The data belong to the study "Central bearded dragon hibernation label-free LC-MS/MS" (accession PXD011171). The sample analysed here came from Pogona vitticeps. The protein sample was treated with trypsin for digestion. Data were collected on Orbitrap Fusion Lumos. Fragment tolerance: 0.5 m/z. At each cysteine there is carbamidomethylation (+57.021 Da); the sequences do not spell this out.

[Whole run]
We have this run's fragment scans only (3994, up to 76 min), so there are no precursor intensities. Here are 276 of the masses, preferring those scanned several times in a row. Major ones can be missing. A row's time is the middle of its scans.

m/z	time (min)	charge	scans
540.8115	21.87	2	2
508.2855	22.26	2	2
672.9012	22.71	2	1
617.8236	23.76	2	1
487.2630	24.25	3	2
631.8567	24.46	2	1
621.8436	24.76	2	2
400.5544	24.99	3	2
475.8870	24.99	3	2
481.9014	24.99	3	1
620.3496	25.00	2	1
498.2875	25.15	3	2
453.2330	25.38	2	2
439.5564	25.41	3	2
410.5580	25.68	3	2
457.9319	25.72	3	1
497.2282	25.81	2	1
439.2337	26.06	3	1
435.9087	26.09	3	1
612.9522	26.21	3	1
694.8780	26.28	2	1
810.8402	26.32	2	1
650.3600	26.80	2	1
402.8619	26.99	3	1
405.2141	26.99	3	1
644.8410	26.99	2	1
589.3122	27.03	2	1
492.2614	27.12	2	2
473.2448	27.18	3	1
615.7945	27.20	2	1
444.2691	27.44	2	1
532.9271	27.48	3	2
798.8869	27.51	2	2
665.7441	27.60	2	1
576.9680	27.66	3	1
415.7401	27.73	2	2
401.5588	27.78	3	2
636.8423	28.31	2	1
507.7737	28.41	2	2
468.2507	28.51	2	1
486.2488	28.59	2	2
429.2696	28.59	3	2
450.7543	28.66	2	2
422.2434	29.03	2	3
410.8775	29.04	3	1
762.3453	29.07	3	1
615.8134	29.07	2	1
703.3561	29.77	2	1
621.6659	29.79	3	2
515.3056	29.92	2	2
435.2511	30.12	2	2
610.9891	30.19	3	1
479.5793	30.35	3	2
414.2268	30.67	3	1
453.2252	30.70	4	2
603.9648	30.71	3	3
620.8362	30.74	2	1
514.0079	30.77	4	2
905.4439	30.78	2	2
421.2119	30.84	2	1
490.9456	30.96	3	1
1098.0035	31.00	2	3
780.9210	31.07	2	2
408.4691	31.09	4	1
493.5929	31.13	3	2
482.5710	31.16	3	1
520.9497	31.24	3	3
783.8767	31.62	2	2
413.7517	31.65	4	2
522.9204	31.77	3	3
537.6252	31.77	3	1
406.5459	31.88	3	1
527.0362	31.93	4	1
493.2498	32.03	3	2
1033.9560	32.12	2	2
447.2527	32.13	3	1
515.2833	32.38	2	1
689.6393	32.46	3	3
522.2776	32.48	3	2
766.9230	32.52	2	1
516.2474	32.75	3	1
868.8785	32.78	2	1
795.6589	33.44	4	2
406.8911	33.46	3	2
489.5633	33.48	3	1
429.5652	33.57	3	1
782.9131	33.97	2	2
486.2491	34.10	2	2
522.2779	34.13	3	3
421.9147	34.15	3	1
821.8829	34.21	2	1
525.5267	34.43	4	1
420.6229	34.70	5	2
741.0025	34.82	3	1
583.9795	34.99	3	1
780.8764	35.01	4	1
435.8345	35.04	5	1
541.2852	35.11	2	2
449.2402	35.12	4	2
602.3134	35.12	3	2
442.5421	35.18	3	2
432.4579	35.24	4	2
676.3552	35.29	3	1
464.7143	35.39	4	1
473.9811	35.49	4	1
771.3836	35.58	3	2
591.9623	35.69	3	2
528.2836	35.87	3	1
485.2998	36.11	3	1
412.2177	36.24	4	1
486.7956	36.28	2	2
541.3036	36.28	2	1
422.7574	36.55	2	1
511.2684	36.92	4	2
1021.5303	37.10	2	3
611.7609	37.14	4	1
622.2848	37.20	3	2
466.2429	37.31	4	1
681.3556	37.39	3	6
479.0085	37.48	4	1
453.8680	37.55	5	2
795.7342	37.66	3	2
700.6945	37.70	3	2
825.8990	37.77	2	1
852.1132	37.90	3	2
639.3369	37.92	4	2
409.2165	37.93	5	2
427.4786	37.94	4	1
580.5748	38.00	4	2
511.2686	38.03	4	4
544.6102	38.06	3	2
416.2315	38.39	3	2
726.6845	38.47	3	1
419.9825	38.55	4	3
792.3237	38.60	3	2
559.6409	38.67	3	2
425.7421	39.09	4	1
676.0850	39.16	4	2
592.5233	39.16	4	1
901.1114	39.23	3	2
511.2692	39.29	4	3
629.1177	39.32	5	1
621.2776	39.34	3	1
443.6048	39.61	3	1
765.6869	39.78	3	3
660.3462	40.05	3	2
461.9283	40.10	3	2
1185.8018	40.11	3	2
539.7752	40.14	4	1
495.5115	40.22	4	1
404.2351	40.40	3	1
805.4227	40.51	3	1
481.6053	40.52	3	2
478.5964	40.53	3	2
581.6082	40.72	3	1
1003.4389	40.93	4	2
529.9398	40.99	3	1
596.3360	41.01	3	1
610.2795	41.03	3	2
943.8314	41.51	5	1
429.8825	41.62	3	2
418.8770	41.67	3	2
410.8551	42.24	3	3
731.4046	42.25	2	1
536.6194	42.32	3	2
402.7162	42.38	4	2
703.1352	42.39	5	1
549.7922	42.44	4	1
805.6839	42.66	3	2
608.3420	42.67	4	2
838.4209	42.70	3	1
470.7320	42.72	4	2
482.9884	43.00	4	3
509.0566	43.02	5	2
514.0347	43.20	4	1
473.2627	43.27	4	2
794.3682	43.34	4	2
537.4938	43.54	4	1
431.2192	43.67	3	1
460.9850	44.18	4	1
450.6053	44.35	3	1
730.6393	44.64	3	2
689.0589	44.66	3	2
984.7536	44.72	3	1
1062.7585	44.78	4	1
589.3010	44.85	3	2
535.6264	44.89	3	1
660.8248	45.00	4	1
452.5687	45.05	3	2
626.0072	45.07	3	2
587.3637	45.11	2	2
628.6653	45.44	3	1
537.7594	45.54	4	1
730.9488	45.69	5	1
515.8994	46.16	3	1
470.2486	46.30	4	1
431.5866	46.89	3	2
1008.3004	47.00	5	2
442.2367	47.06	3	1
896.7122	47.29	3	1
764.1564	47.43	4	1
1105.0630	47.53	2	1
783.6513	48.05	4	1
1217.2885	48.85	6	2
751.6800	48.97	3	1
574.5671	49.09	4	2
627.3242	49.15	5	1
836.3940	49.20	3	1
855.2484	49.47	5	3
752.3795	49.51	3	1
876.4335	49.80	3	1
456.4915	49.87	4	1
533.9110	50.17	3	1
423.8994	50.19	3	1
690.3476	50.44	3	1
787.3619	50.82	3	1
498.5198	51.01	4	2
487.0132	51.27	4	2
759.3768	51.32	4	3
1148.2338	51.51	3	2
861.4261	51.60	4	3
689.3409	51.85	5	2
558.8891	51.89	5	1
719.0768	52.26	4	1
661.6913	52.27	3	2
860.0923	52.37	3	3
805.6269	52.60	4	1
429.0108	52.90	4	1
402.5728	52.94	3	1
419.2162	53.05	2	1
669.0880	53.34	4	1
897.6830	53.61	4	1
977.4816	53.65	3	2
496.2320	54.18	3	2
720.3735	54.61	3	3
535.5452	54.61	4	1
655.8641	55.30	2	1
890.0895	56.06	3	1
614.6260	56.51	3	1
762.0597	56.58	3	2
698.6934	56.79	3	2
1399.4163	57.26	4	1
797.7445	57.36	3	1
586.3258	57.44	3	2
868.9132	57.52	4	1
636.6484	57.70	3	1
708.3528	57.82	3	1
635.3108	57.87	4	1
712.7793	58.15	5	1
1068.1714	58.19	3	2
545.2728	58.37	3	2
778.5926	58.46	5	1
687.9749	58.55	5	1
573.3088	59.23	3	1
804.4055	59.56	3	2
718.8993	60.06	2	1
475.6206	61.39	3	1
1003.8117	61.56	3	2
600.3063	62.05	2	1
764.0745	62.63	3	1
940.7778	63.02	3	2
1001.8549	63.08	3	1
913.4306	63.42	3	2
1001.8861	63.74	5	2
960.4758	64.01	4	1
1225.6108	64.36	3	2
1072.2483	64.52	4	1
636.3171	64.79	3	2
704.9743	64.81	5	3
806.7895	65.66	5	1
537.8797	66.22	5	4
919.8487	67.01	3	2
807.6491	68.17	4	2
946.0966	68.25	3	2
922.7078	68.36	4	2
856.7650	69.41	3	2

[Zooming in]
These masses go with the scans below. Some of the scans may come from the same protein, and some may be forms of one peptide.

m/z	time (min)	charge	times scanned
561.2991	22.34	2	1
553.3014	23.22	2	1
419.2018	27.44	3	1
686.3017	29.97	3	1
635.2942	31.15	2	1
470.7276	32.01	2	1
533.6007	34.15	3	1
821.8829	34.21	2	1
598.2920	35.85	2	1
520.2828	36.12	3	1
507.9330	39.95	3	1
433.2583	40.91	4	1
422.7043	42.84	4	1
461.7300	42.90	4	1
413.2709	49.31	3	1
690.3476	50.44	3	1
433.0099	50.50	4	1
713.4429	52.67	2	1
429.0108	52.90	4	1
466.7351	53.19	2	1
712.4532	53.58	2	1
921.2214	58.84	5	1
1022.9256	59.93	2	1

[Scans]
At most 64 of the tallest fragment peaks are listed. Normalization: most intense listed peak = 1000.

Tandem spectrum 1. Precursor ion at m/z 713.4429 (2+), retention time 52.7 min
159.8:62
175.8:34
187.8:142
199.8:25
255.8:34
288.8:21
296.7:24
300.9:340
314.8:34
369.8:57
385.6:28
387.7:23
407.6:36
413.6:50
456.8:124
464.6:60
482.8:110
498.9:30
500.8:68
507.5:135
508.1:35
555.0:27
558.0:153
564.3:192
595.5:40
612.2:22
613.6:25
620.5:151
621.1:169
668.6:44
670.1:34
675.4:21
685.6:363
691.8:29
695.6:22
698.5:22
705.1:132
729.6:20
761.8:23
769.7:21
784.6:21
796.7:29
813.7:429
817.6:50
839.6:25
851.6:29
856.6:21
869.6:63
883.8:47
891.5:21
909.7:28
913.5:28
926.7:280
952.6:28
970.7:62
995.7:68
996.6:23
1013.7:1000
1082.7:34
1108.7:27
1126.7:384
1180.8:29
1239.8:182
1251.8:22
Hits:
- SVLISLKQTPLAR (confident)
From: Clathrin light chain (CLTB, A0A6J0TED3)
Peak assignments:
- b4, 413.6
- y9²⁺, 507.5
- y10²⁺, 564.3
- b6-H2O, 595.5
- b6, 613.6
- y11²⁺, 620.5
- y6-NH3, 668.6
- y12²⁺, 670.1
- y6, 685.6
- y7-NH3, 796.7
- y7, 813.7
- b8-H2O, 851.6
- b8, 869.6
- y8-NH3, 909.7
- y8, 926.7
- b9-H2O, 952.6
- b9, 970.7
- y9-H2O, 995.7
- y9, 1013.7
- y10-H2O, 1108.7
- y10, 1126.7
- b11, 1180.8
- y11, 1239.8
- b12, 1251.8

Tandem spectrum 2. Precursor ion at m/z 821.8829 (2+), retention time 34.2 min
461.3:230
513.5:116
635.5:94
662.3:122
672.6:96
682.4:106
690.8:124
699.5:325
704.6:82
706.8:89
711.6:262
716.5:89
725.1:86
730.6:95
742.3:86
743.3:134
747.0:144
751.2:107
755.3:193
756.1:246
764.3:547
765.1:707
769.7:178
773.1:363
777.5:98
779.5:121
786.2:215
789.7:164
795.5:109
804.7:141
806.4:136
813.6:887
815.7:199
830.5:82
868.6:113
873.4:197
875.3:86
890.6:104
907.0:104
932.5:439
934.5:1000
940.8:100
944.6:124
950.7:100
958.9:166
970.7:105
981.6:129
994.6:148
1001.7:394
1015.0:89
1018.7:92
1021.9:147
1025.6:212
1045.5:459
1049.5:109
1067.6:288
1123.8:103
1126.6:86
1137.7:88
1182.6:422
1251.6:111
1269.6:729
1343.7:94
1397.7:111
Hits:
- NMKSHLGNVREQDD (confident)
From: PEST proteolytic signal-containing nuclear protein (PCNP, A0A6J0T0Q1)
Peak assignments:
- b4, 461.3
- y11²⁺, 635.5
- y5, 662.3
- y12²⁺, 699.5
- y13²⁺, 765.1
- y7, 875.3
- y8, 932.5
- b9, 981.6
- y9, 1045.5
- b10, 1137.7
- y10, 1182.6
- y11-H2O, 1251.6
- y11, 1269.6
- y12, 1397.7

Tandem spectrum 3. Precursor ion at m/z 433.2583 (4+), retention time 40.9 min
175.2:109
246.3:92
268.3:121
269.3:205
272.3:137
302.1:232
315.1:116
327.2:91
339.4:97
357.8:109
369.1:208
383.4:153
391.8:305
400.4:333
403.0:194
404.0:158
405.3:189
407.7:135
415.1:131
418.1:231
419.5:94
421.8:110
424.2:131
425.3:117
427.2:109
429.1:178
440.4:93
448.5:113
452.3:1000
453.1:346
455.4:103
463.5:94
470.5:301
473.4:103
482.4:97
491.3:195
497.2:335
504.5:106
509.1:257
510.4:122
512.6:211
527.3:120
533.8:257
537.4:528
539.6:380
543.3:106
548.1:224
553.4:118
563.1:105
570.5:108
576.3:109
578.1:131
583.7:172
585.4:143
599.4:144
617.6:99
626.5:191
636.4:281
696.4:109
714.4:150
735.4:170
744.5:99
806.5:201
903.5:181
Hits:
- LKTNKELPGLVHQPR (confident)
From: Uncharacterized protein C1orf21 homolog (C4H1orf21, A0A6J0TXJ7)
Peak assignments:
- y1, 175.2
- y2, 272.3
- b6²⁺, 357.8
- y3, 400.4
- precursor-H2O⁴⁺, 429.1
- y8²⁺, 452.3
- y13³⁺, 497.2
- y9²⁺, 509.1
- y4, 537.4
- y14³⁺, 539.6
- b10²⁺, 548.1
- b5, 585.4
- y5, 636.4
- b6-H2O, 696.4
- b6, 714.4
- y7, 806.5
- y8, 903.5

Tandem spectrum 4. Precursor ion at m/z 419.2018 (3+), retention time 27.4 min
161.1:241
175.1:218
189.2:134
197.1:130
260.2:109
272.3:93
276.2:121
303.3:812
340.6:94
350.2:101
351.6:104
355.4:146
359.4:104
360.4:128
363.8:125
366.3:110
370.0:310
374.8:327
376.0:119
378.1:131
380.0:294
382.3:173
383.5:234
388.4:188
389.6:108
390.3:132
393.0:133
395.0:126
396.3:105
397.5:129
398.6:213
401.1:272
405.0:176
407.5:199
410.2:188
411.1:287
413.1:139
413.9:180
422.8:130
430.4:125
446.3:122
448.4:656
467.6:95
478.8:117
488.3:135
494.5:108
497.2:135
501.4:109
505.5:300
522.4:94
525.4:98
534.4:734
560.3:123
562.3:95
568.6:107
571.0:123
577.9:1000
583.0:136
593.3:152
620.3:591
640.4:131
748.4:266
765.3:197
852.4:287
Hits:
- TSGDFKDSDKR (confident)
From: Cytosolic purine 5'-nucleotidase (NT5C2, A0A6J0TJU0)
Peak assignments:
- y1, 175.1
- b2, 189.2
- y2, 303.3
- y6²⁺, 374.8
- y7²⁺, 448.4
- y4-NH3, 488.3
- y9²⁺, 534.4
- y10²⁺, 577.9
- y5, 620.3
- y6, 748.4

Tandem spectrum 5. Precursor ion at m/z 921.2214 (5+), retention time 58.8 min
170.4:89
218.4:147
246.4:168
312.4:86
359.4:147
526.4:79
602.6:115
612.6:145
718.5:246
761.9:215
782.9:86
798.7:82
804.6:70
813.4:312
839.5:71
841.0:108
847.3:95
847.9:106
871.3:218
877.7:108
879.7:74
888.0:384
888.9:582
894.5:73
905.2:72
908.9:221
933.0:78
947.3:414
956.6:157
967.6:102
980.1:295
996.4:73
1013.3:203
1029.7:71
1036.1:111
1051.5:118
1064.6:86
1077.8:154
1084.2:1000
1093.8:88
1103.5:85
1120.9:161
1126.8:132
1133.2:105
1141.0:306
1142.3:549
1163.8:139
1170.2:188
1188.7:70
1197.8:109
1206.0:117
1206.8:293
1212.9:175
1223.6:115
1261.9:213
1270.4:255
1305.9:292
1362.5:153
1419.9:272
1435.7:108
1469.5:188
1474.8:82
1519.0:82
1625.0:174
Hits:
- NMIENSMFEEEPDVVDLAKEPCLHPLEPDEAEYEPRSSR (confident)
From: Leucyl-cystinyl aminopeptidase (LNPEP, A0ABM5FT74)
Peak assignments:
- y10²⁺, 612.6
- y12²⁺, 718.5
- y13²⁺, 782.9
- y20³⁺, 804.6
- y14²⁺, 839.5
- y21³⁺, 847.3
- y15²⁺, 888.0
- y7, 894.5
- y24³⁺, 947.3
- y16²⁺, 956.6
- b8, 967.6
- y25³⁺, 980.1
- y17²⁺ or y26³⁺, 1013.3
- y27³⁺, 1051.5
- y29³⁺, 1126.8
- y20²⁺, 1206.0
- y31³⁺, 1212.9
- y10, 1223.6
- y32³⁺ or y21-NH3²⁺, 1261.9
- y21²⁺, 1270.4
- y22²⁺, 1305.9
- y23²⁺, 1362.5
- y24²⁺, 1419.9
- y12, 1435.7
- y25²⁺, 1469.5
- y26²⁺, 1519.0
- y28²⁺, 1625.0

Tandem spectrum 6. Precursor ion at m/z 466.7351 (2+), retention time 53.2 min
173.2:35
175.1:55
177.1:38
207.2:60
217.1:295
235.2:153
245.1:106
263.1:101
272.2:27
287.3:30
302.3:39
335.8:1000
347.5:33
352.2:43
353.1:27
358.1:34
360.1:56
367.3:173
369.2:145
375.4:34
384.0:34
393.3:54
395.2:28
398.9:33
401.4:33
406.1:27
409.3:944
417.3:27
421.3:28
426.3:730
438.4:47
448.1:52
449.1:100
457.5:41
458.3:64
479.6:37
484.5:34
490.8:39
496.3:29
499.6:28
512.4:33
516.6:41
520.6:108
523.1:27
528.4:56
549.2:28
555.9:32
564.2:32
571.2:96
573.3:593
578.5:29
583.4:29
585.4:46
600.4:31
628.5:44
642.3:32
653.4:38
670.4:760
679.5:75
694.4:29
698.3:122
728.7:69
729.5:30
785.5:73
Hits:
- FDPFGPPR (confident)
From: Proteasome inhibitor PI31 subunit (PSMF1, A0A6J0SCR7)
Peak assignments:
- y1, 175.1
- a2, 235.2
- b2-H2O, 245.1
- b2, 263.1
- y2, 272.2
- y6²⁺, 335.8
- y3-NH3, 352.2
- b3, 360.1
- y3, 369.2
- y4, 426.3
- b5, 564.2
- y5, 573.3
- y6, 670.4
- y7, 785.5

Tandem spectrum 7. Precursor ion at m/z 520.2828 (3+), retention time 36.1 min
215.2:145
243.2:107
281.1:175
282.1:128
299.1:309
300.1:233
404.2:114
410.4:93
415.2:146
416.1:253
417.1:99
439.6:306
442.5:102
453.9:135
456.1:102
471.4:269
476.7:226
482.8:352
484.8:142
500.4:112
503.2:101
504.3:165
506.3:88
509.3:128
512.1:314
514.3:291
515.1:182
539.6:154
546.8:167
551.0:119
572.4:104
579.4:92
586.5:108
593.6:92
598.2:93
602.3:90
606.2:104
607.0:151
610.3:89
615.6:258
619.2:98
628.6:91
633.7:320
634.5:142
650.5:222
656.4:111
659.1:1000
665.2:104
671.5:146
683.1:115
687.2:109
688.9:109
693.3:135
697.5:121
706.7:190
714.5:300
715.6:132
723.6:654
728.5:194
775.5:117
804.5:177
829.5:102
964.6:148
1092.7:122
Hits: unassigned

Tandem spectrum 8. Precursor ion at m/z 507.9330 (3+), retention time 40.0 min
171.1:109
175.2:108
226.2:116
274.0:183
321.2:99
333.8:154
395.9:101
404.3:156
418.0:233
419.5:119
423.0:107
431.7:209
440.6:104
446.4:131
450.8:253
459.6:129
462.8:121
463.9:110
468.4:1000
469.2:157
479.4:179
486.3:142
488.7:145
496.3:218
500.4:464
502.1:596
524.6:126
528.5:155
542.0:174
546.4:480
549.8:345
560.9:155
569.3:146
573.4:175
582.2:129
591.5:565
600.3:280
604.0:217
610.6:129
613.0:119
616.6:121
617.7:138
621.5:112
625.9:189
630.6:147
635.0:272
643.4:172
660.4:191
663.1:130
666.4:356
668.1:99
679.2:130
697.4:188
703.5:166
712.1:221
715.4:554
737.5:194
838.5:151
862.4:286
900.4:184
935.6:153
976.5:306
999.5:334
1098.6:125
Hits:
- VARLCDFNPKSSK (confident)
From: Clathrin light chain (CLTA, A0A6J0TEV2)
Peak assignments:
- b2, 171.1
- y3, 321.2
- y7²⁺, 404.3
- b7²⁺, 431.7
- b8²⁺, 488.7
- precursor-H2O³⁺, 502.1
- y9²⁺, 542.0
- y5, 546.4
- b5, 600.3
- y6, 660.4
- b6-H2O, 697.4
- y12²⁺, 712.1
- b6, 715.4
- b7, 862.4
- b8, 976.5

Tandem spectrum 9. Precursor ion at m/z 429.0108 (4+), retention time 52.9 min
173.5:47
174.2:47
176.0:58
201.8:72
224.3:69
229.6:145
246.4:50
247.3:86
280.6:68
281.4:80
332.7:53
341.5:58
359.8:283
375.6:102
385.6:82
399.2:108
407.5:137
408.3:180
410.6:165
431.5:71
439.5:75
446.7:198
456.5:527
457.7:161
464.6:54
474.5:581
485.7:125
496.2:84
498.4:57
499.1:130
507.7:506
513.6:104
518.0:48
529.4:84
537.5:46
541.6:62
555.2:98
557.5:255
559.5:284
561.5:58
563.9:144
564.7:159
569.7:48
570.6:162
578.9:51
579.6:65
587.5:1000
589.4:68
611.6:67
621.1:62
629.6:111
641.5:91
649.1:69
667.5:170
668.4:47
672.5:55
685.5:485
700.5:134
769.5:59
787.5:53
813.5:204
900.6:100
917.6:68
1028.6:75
Against scan 1, this peptide measures about 287.14 Da heavier. Shared peaks include scan 1's y6, y7, y9²⁺ and y10²⁺. Shifted by that mass: that scan's b4 to 700.5 (b6 here), b6 to 900.6 (b8 here).
Hits:
- MRSVLISLKQTPLAR (confident)
From: Clathrin light chain (CLTB, A0A6J0TED3)
Peak assignments:
- y2, 246.4
- y7²⁺, 407.5
- y4, 456.5
- y4 13C, 457.7
- b4, 474.5
- y9-H2O²⁺, 498.4
- y9²⁺, 507.7
- y10-H2O²⁺, 555.2
- y5, 557.5
- a5, 559.5
- y10²⁺, 563.9
- b10²⁺, 578.9
- b5, 587.5
- y11-H2O²⁺, 611.6
- b11²⁺, 629.6
- y6-H2O, 667.5
- a6, 672.5
- y6, 685.5
- b6, 700.5
- b7-H2O, 769.5
- b7, 787.5
- y7, 813.5
- b8, 900.6
- b9, 1028.6

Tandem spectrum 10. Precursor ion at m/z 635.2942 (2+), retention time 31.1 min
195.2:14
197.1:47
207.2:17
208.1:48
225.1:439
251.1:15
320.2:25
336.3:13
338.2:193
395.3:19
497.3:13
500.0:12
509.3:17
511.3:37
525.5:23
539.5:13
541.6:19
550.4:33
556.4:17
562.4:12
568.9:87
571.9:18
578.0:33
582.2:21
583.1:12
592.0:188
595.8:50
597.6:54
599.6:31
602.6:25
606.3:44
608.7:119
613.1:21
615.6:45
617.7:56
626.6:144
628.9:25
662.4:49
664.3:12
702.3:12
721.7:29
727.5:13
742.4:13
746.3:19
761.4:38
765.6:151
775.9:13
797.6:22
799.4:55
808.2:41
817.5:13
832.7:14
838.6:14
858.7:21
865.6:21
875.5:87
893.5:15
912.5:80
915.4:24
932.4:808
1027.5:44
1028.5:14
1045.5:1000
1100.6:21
Relative to scan 2, the neutral mass is about 373.18 Da lighter. The peaks in common include that scan's y5, y7, y8 and y9.
Hits:
- SHLGNVREQDD (confident)
From: PEST proteolytic signal-containing nuclear protein (PCNP, A0A6J0T0Q1)
Peak assignments:
- a2, 197.1
- b2-NH3, 208.1
- b2, 225.1
- b3-H2O, 320.2
- b3, 338.2
- b5, 509.3
- b10²⁺, 568.9
- y10²⁺, 592.0
- precursor-H2O²⁺, 626.6
- y5, 662.4
- y6, 761.4
- a8, 865.6
- y7, 875.5
- b8, 893.5
- y8-NH3, 915.4
- y8, 932.4
- y9-H2O, 1027.5
- y9, 1045.5

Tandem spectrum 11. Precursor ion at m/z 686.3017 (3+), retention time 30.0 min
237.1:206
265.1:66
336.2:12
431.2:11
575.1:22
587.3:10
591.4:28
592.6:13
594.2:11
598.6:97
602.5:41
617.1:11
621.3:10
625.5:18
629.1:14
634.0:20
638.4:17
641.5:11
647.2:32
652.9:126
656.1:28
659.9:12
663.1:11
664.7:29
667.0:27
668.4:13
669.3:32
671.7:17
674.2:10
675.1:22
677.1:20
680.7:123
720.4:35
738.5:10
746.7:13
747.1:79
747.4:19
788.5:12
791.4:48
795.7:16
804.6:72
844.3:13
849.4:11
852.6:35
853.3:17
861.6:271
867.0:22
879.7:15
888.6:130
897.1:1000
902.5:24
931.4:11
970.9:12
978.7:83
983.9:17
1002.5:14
Hits:
- TYANDCERQKAECQQR (confident)
From: Agrin (AGRN, A0A6J0SNG6)
Peak assignments:
- a2, 237.1
- b2, 265.1
- y4, 591.4
- y4 13C, 592.6
- y14³⁺, 598.6
- y9²⁺, 602.5
- y15³⁺, 652.9
- y10²⁺, 667.0
- b11²⁺, 669.3
- precursor-H2O³⁺, 680.7
- y5, 720.4
- y11²⁺, 747.1
- y6, 791.4
- y12²⁺, 804.6
- y13-H2O²⁺, 852.6
- y13²⁺, 861.6
- y14²⁺, 897.1
- y7-NH3, 902.5
- y15²⁺, 978.7

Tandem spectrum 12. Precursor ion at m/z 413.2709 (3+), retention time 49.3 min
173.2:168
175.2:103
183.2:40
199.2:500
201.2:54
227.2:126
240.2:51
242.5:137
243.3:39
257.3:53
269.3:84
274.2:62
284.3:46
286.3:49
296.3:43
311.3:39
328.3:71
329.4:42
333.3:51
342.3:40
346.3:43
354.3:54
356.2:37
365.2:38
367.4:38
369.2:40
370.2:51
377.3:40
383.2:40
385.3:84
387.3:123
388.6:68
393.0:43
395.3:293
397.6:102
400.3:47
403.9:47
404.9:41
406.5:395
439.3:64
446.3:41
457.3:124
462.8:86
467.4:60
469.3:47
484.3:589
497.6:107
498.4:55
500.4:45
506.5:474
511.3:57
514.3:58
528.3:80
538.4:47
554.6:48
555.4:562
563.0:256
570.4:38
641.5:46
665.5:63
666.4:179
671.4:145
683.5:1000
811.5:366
Hits:
- LISLKQAPLVR (confident)
From: Clathrin light chain (CLTA, A0A6J0TEV2)
Peak assignments:
- y1, 175.2
- a2, 199.2
- b2, 227.2
- b5-H2O²⁺ or y5-H2O²⁺, 269.3
- y2, 274.2
- a3, 286.3
- b3-H2O, 296.3
- y3, 387.3
- y7²⁺, 406.5
- y8²⁺, 462.8
- y4-NH3, 467.4
- y4, 484.3
- y9²⁺, 506.5
- y5 or b5, 555.4
- y10²⁺, 563.0
- y6-NH3 or b6-NH3, 666.4
- y6 or b6, 683.5
- y7, 811.5

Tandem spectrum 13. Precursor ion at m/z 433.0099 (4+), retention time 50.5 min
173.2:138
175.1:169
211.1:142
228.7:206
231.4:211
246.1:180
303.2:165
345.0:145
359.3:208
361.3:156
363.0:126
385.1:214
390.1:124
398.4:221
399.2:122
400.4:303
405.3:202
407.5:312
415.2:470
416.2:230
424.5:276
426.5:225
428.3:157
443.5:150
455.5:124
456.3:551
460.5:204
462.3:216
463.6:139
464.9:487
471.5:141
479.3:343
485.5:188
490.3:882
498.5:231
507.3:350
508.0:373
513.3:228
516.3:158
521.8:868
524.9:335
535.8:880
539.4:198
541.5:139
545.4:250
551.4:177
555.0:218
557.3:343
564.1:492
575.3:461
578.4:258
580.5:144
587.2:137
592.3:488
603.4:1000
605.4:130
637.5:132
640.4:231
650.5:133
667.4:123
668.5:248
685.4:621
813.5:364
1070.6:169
Against scan 9, this peptide measures about 16.00 Da heavier. Recurring here: that scan's y2, y4, y5, y6, y7, y7²⁺, y9²⁺ and y10²⁺. Moved by the same mass, divided by the ion's charge: scan 9's b4 to 490.3, b5 to 603.4, b10²⁺ to 587.2, b11²⁺ to 637.5.
Hits:
- M(ox)RSVLISLKQTPLAR (confident)
From: Clathrin light chain (CLTB, A0A6J0TED3)
Peak assignments:
- y1, 175.1
- y4²⁺, 228.7
- y2, 246.1
- y3, 359.3
- y7²⁺, 407.5
- y4, 456.3
- a4, 462.3
- b4, 490.3
- y9²⁺, 507.3
- y5-H2O, 539.4
- y5, 557.3
- y10²⁺, 564.1
- b10²⁺, 587.2
- b5, 603.4
- b11²⁺, 637.5
- y6-H2O, 667.4
- y6, 685.4
- y7, 813.5

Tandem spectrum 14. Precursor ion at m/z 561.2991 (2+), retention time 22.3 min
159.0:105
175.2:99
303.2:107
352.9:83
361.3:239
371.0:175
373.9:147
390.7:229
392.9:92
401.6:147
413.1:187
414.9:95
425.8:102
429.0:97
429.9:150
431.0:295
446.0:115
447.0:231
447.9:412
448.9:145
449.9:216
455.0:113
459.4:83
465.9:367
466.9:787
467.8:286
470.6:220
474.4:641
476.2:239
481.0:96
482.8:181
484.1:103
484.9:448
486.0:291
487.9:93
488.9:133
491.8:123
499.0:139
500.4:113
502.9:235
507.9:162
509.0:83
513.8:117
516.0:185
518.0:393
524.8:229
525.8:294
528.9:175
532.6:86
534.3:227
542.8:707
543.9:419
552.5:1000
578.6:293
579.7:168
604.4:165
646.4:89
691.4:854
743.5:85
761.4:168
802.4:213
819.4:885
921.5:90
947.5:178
Hits:
- SSKQSKDVSR (confident)
From: Clathrin light chain (CLTB, A0A6J0TED3)
Peak assignments:
- y1 or b2, 175.2
- b3, 303.2
- y3, 361.3
- b4-H2O, 413.1
- b4, 431.0
- y8²⁺ or b9²⁺, 474.4
- y4, 476.2
- y9²⁺ or b5, 518.0
- precursor-H2O²⁺, 552.5
- y5, 604.4
- b6, 646.4
- y6, 691.4
- b7, 761.4
- y7, 819.4
- y8 or b9, 947.5

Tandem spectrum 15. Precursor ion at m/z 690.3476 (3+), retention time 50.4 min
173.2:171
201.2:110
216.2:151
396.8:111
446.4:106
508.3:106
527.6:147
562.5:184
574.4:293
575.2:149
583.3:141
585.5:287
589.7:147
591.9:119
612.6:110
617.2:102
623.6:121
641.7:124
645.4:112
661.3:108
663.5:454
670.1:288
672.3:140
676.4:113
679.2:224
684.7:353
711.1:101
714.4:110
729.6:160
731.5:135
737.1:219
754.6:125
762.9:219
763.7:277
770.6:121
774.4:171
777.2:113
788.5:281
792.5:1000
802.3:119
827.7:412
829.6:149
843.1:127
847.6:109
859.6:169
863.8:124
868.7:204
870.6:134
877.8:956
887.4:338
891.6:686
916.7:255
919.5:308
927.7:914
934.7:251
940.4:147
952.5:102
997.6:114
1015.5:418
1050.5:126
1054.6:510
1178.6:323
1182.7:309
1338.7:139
Hits:
- SKAEEWGVQYVETSAKTR (confident)
From: small monomeric GTPase (RALB, A0A6J0UKR8)
Peak assignments:
- b2, 216.2
- y7²⁺, 396.8
- y8²⁺, 446.4
- b9²⁺, 508.3
- y5, 562.5
- b10²⁺, 589.7
- y10²⁺, 591.9
- y11²⁺, 641.7
- y6-H2O, 645.4
- y6, 663.5
- y12²⁺, 670.1
- precursor-H2O³⁺, 684.7
- b6-NH3, 714.4
- b6, 731.5
- y13²⁺, 762.9
- b7, 788.5
- y7, 792.5
- y14²⁺, 827.7
- b8-NH3, 870.6
- b8, 887.4
- y8, 891.6
- y16²⁺, 927.7
- b9-H2O, 997.6
- b9, 1015.5
- y9, 1054.6
- b10, 1178.6
- y10, 1182.7
- y12, 1338.7

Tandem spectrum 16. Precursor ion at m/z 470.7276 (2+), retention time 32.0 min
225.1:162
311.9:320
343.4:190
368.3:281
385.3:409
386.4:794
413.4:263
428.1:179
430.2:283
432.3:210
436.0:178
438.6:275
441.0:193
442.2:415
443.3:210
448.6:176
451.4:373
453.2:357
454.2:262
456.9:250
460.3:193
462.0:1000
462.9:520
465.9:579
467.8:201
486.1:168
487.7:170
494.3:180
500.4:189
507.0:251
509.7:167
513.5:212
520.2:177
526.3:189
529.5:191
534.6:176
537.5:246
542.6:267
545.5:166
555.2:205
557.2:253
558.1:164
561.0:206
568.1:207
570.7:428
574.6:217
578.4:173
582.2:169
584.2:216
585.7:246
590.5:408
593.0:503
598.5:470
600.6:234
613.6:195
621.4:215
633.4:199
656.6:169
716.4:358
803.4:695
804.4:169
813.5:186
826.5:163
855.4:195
Hits: no peptide assigned

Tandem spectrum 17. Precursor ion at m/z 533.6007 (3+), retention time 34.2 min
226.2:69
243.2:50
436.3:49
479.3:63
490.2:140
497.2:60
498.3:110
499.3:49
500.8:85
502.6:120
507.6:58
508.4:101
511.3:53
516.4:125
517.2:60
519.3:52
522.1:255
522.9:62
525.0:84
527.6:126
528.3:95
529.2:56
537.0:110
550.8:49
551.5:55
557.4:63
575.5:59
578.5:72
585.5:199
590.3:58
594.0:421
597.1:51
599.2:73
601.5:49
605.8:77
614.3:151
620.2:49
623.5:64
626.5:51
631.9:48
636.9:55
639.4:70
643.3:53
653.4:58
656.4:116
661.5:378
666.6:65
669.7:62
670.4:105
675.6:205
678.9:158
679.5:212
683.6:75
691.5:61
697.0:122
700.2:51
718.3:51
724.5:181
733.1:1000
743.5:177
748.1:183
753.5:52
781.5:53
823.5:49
Hits:
- NQENLEKSASSHVR (confident)
From: Uncharacterized protein C1orf21 homolog (C4H1orf21, A0A6J0TXJ7)
Peak assignments:
- b2, 243.2
- y8²⁺, 436.3
- y4, 498.3
- y4 13C, 499.3
- y9²⁺, 500.8
- y10²⁺, 557.4
- y5, 585.5
- b5, 599.2
- y11²⁺, 614.3
- y6, 656.4
- y12²⁺, 678.9
- y7, 743.5

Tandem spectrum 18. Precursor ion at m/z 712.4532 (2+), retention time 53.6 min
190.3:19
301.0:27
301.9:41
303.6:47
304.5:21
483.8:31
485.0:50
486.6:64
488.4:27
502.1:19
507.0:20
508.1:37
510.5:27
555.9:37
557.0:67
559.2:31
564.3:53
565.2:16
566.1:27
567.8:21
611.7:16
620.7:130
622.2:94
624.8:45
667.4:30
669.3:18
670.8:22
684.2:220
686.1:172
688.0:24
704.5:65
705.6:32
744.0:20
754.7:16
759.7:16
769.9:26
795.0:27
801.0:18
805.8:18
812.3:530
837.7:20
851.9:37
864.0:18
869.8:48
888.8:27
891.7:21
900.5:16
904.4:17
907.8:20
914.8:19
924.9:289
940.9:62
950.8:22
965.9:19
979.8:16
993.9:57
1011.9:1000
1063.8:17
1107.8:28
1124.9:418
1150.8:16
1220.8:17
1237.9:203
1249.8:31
Hits:
- SVLISLKQAPLVR (probable)
From: Clathrin light chain (CLTA, A0A6J0TEV2)
Peak assignments:
- b8-H2O, 851.9
- b8, 869.8
- y8, 924.9
- b9, 940.9
- y9-H2O, 993.9
- y9, 1011.9
- y10, 1124.9
- y11, 1237.9
- b12, 1249.8

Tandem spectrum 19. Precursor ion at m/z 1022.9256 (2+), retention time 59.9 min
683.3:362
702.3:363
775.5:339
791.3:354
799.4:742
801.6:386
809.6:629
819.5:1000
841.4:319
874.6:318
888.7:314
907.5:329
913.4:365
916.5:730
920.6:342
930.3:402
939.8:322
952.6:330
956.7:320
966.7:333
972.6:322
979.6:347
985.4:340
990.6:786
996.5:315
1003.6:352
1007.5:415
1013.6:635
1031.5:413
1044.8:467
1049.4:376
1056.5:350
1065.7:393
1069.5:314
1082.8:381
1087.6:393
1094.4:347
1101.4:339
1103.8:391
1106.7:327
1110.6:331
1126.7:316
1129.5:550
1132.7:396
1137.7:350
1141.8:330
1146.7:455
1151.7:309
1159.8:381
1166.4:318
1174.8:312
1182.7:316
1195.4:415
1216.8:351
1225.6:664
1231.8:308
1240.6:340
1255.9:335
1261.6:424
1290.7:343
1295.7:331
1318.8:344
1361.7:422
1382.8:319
Hits:
- SGPDPDHLPPPNYDDMFM (probable)
From: Proteasome inhibitor PI31 subunit (PSMF1, A0A6J0SCR7)
Peak assignments:
- b8, 819.5
- b9, 916.5
- b10, 1013.6
- b11, 1110.6
- y9, 1129.5

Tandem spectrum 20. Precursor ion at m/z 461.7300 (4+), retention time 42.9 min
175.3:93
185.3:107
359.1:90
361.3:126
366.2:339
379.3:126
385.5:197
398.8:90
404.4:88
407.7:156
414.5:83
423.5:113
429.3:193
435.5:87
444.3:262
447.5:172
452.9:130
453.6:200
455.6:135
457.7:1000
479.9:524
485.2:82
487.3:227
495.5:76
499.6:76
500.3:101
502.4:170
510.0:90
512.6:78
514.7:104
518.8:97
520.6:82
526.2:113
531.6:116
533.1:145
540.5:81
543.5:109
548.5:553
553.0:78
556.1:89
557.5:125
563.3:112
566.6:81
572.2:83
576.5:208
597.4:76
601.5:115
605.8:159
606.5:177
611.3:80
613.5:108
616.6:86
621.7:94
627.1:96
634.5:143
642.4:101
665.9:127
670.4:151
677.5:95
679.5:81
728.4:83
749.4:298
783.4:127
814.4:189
Hits:
- RLGCFDHAERQLGER (confident)
From: (E3-independent) E2 ubiquitin-conjugating enzyme isoform X1 (UBE2O, A0ABM5FMF8)
Peak assignments:
- y1, 175.3
- y3, 361.3
- y9³⁺, 366.2
- y8²⁺, 479.9
- b4, 487.3
- b12³⁺, 495.5
- y9²⁺, 548.5
- b5, 634.5
- y11²⁺, 679.5
- b6, 749.4

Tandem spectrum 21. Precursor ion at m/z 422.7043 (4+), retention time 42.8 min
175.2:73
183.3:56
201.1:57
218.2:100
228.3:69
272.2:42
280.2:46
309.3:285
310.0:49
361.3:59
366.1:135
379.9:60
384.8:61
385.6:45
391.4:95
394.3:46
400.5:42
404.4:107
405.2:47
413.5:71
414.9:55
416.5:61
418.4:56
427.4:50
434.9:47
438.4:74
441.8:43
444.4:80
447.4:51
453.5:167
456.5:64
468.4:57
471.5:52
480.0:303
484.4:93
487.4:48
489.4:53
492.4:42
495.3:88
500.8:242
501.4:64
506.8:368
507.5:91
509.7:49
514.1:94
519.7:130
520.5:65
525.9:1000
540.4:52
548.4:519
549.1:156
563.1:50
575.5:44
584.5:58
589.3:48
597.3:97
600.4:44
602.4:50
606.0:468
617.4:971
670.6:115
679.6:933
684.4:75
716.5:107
Compared with scan 20, this peptide measures about 156.10 Da lighter. The peaks in common include scan 20's y1, y3, y8²⁺, y9²⁺ and y11²⁺.
Hits:
- LGCFDHAERQLGER (confident)
From: (E3-independent) E2 ubiquitin-conjugating enzyme isoform X1 (UBE2O, A0ABM5FMF8)
Peak assignments:
- y1, 175.2
- y3, 361.3
- y9³⁺ or b6²⁺, 366.1
- y10³⁺, 404.4
- y7²⁺, 444.4
- y11³⁺, 453.5
- y8²⁺, 480.0
- y12³⁺, 506.8
- y13³⁺, 525.9
- y9²⁺, 548.4
- y5, 602.4
- y10²⁺, 606.0
- y11-H2O²⁺, 670.6
- y11²⁺, 679.6

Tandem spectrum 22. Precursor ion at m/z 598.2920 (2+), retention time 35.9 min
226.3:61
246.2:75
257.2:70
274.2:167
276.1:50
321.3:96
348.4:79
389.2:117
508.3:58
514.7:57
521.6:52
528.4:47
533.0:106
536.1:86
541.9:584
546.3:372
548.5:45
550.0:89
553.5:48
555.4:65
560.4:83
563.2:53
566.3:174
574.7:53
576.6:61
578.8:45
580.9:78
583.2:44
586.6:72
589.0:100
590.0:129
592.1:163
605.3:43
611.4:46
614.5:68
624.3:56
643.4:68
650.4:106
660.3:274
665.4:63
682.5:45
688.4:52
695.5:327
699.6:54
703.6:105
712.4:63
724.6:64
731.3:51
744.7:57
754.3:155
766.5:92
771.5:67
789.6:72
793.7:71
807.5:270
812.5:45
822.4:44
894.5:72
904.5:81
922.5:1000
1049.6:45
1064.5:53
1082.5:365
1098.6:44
Relative to scan 8, this peptide measures about 326.21 Da lighter. The peaks in common include scan 8's y3, y5, y6 and y9²⁺. Shifted by that mass: that scan's b5 to 274.2 (b2 here), b6 to 389.2 (b3 here), b7 to 536.1 (b4 here), b8 to 650.4 (b5 here).
Hits:
- LCDFNPKSSK (confident)
From: Clathrin light chain (CLTA, A0A6J0TEV2)
Peak assignments:
- a2, 246.2
- b2, 274.2
- y3, 321.3
- b3, 389.2
- a4, 508.3
- y5-H2O, 528.4
- y9-H2O²⁺, 533.0
- b4, 536.1
- y9²⁺, 541.9
- y5, 546.3
- y6-NH3, 643.4
- b5, 650.4
- y6, 660.3
- y7-H2O, 789.6
- y7, 807.5
- y8-H2O, 904.5
- y8, 922.5
- b9, 1049.6
- y9-H2O, 1064.5
- y9, 1082.5

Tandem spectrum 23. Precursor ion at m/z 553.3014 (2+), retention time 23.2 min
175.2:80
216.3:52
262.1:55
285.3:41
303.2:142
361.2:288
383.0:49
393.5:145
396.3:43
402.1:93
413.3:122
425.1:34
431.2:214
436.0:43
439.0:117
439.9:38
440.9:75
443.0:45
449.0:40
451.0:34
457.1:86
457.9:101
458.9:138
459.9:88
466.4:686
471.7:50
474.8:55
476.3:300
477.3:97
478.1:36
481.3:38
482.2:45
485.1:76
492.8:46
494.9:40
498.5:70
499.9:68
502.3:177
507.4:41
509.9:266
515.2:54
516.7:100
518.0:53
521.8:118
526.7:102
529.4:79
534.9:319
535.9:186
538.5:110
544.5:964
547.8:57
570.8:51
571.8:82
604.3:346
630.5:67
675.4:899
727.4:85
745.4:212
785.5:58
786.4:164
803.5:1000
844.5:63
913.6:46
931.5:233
Hits:
- SSKQAKDVSR (confident)
From: Clathrin light chain (CLTA, A0A6J0TEV2)
Peak assignments:
- y2, 262.1
- b3-H2O, 285.3
- b3, 303.2
- y3, 361.2
- b4-H2O, 413.3
- b4, 431.2
- y8²⁺ or b9²⁺, 466.4
- y4, 476.3
- y4 13C, 477.3
- b5, 502.3
- y9²⁺, 509.9
- precursor-H2O²⁺, 544.5
- y5, 604.3
- b6, 630.5
- y6, 675.4
- b7-H2O, 727.4
- b7, 745.4
- y7-H2O, 785.5
- y7-NH3, 786.4
- y7, 803.5
- b8, 844.5
- y8 or b9, 931.5

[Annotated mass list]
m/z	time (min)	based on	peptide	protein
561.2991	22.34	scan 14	SSKQSKDVSR	CLTB
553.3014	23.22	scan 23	SSKQAKDVSR	CLTA
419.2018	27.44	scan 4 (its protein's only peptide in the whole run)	TSGDFKDSDKR	NT5C2 (rests on one peptide)
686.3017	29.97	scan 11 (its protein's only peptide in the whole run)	TYANDCERQKAECQQR	AGRN (rests on one peptide)
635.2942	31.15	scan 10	SHLGNVREQDD	PCNP
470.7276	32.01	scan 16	unknown	-
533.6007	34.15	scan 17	NQENLEKSASSHVR	C4H1orf21
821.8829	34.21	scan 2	NMKSHLGNVREQDD	PCNP
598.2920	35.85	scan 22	LCDFNPKSSK	CLTA
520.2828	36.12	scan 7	unknown	-
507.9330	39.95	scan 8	VARLCDFNPKSSK	CLTA
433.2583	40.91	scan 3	LKTNKELPGLVHQPR	C4H1orf21
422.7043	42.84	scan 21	LGCFDHAERQLGER	UBE2O
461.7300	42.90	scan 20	RLGCFDHAERQLGER	UBE2O
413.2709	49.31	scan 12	LISLKQAPLVR	CLTA
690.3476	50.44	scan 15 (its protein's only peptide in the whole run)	SKAEEWGVQYVETSAKTR	RALB (rests on one peptide)
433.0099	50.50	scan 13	M(ox)RSVLISLKQTPLAR	CLTB
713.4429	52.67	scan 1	SVLISLKQTPLAR	CLTB
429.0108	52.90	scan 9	MRSVLISLKQTPLAR	CLTB
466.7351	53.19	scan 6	FDPFGPPR	PSMF1
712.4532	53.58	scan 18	SVLISLKQAPLVR	CLTA
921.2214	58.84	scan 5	NMIENSMFEEEPDVVDLAKEPCLHPLEPDEAEYEPRSSR	LNPEP
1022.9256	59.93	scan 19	SGPDPDHLPPPNYDDMFM	PSMF1

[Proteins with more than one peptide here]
- Scans 1, 9, 13 and 14: 3 peptides of Clathrin light chain (CLTB, A0A6J0TED3). These scans cover residues 205-229 of its 229 residues.
- Scans 2 and 10: 2 peptides of PEST proteolytic signal-containing nuclear protein (PCNP, A0A6J0T0Q1). These scans cover residues 162-175 of its 175 residues.
- Scans 3 and 17: 2 peptides of Uncharacterized protein C1orf21 homolog (C4H1orf21, A0A6J0TXJ7). These scans cover residues 59-87 of its 121 residues.
- Scans 6 and 19: 2 peptides of Proteasome inhibitor PI31 subunit (PSMF1, A0A6J0SCR7). These scans cover residues 246-253 and 257-274 of its 274 residues.
- Scans 8, 12, 18, 22 and 23: 5 peptides of Clathrin light chain (CLTA, A0A6J0TEV2). These scans cover residues 184-203 and 206-218 of its 218 residues.
- Scans 20 and 21: 2 peptides of (E3-independent) E2 ubiquitin-conjugating enzyme isoform X1 (UBE2O, A0ABM5FMF8). These scans cover residues 372-386 of its 1366 residues.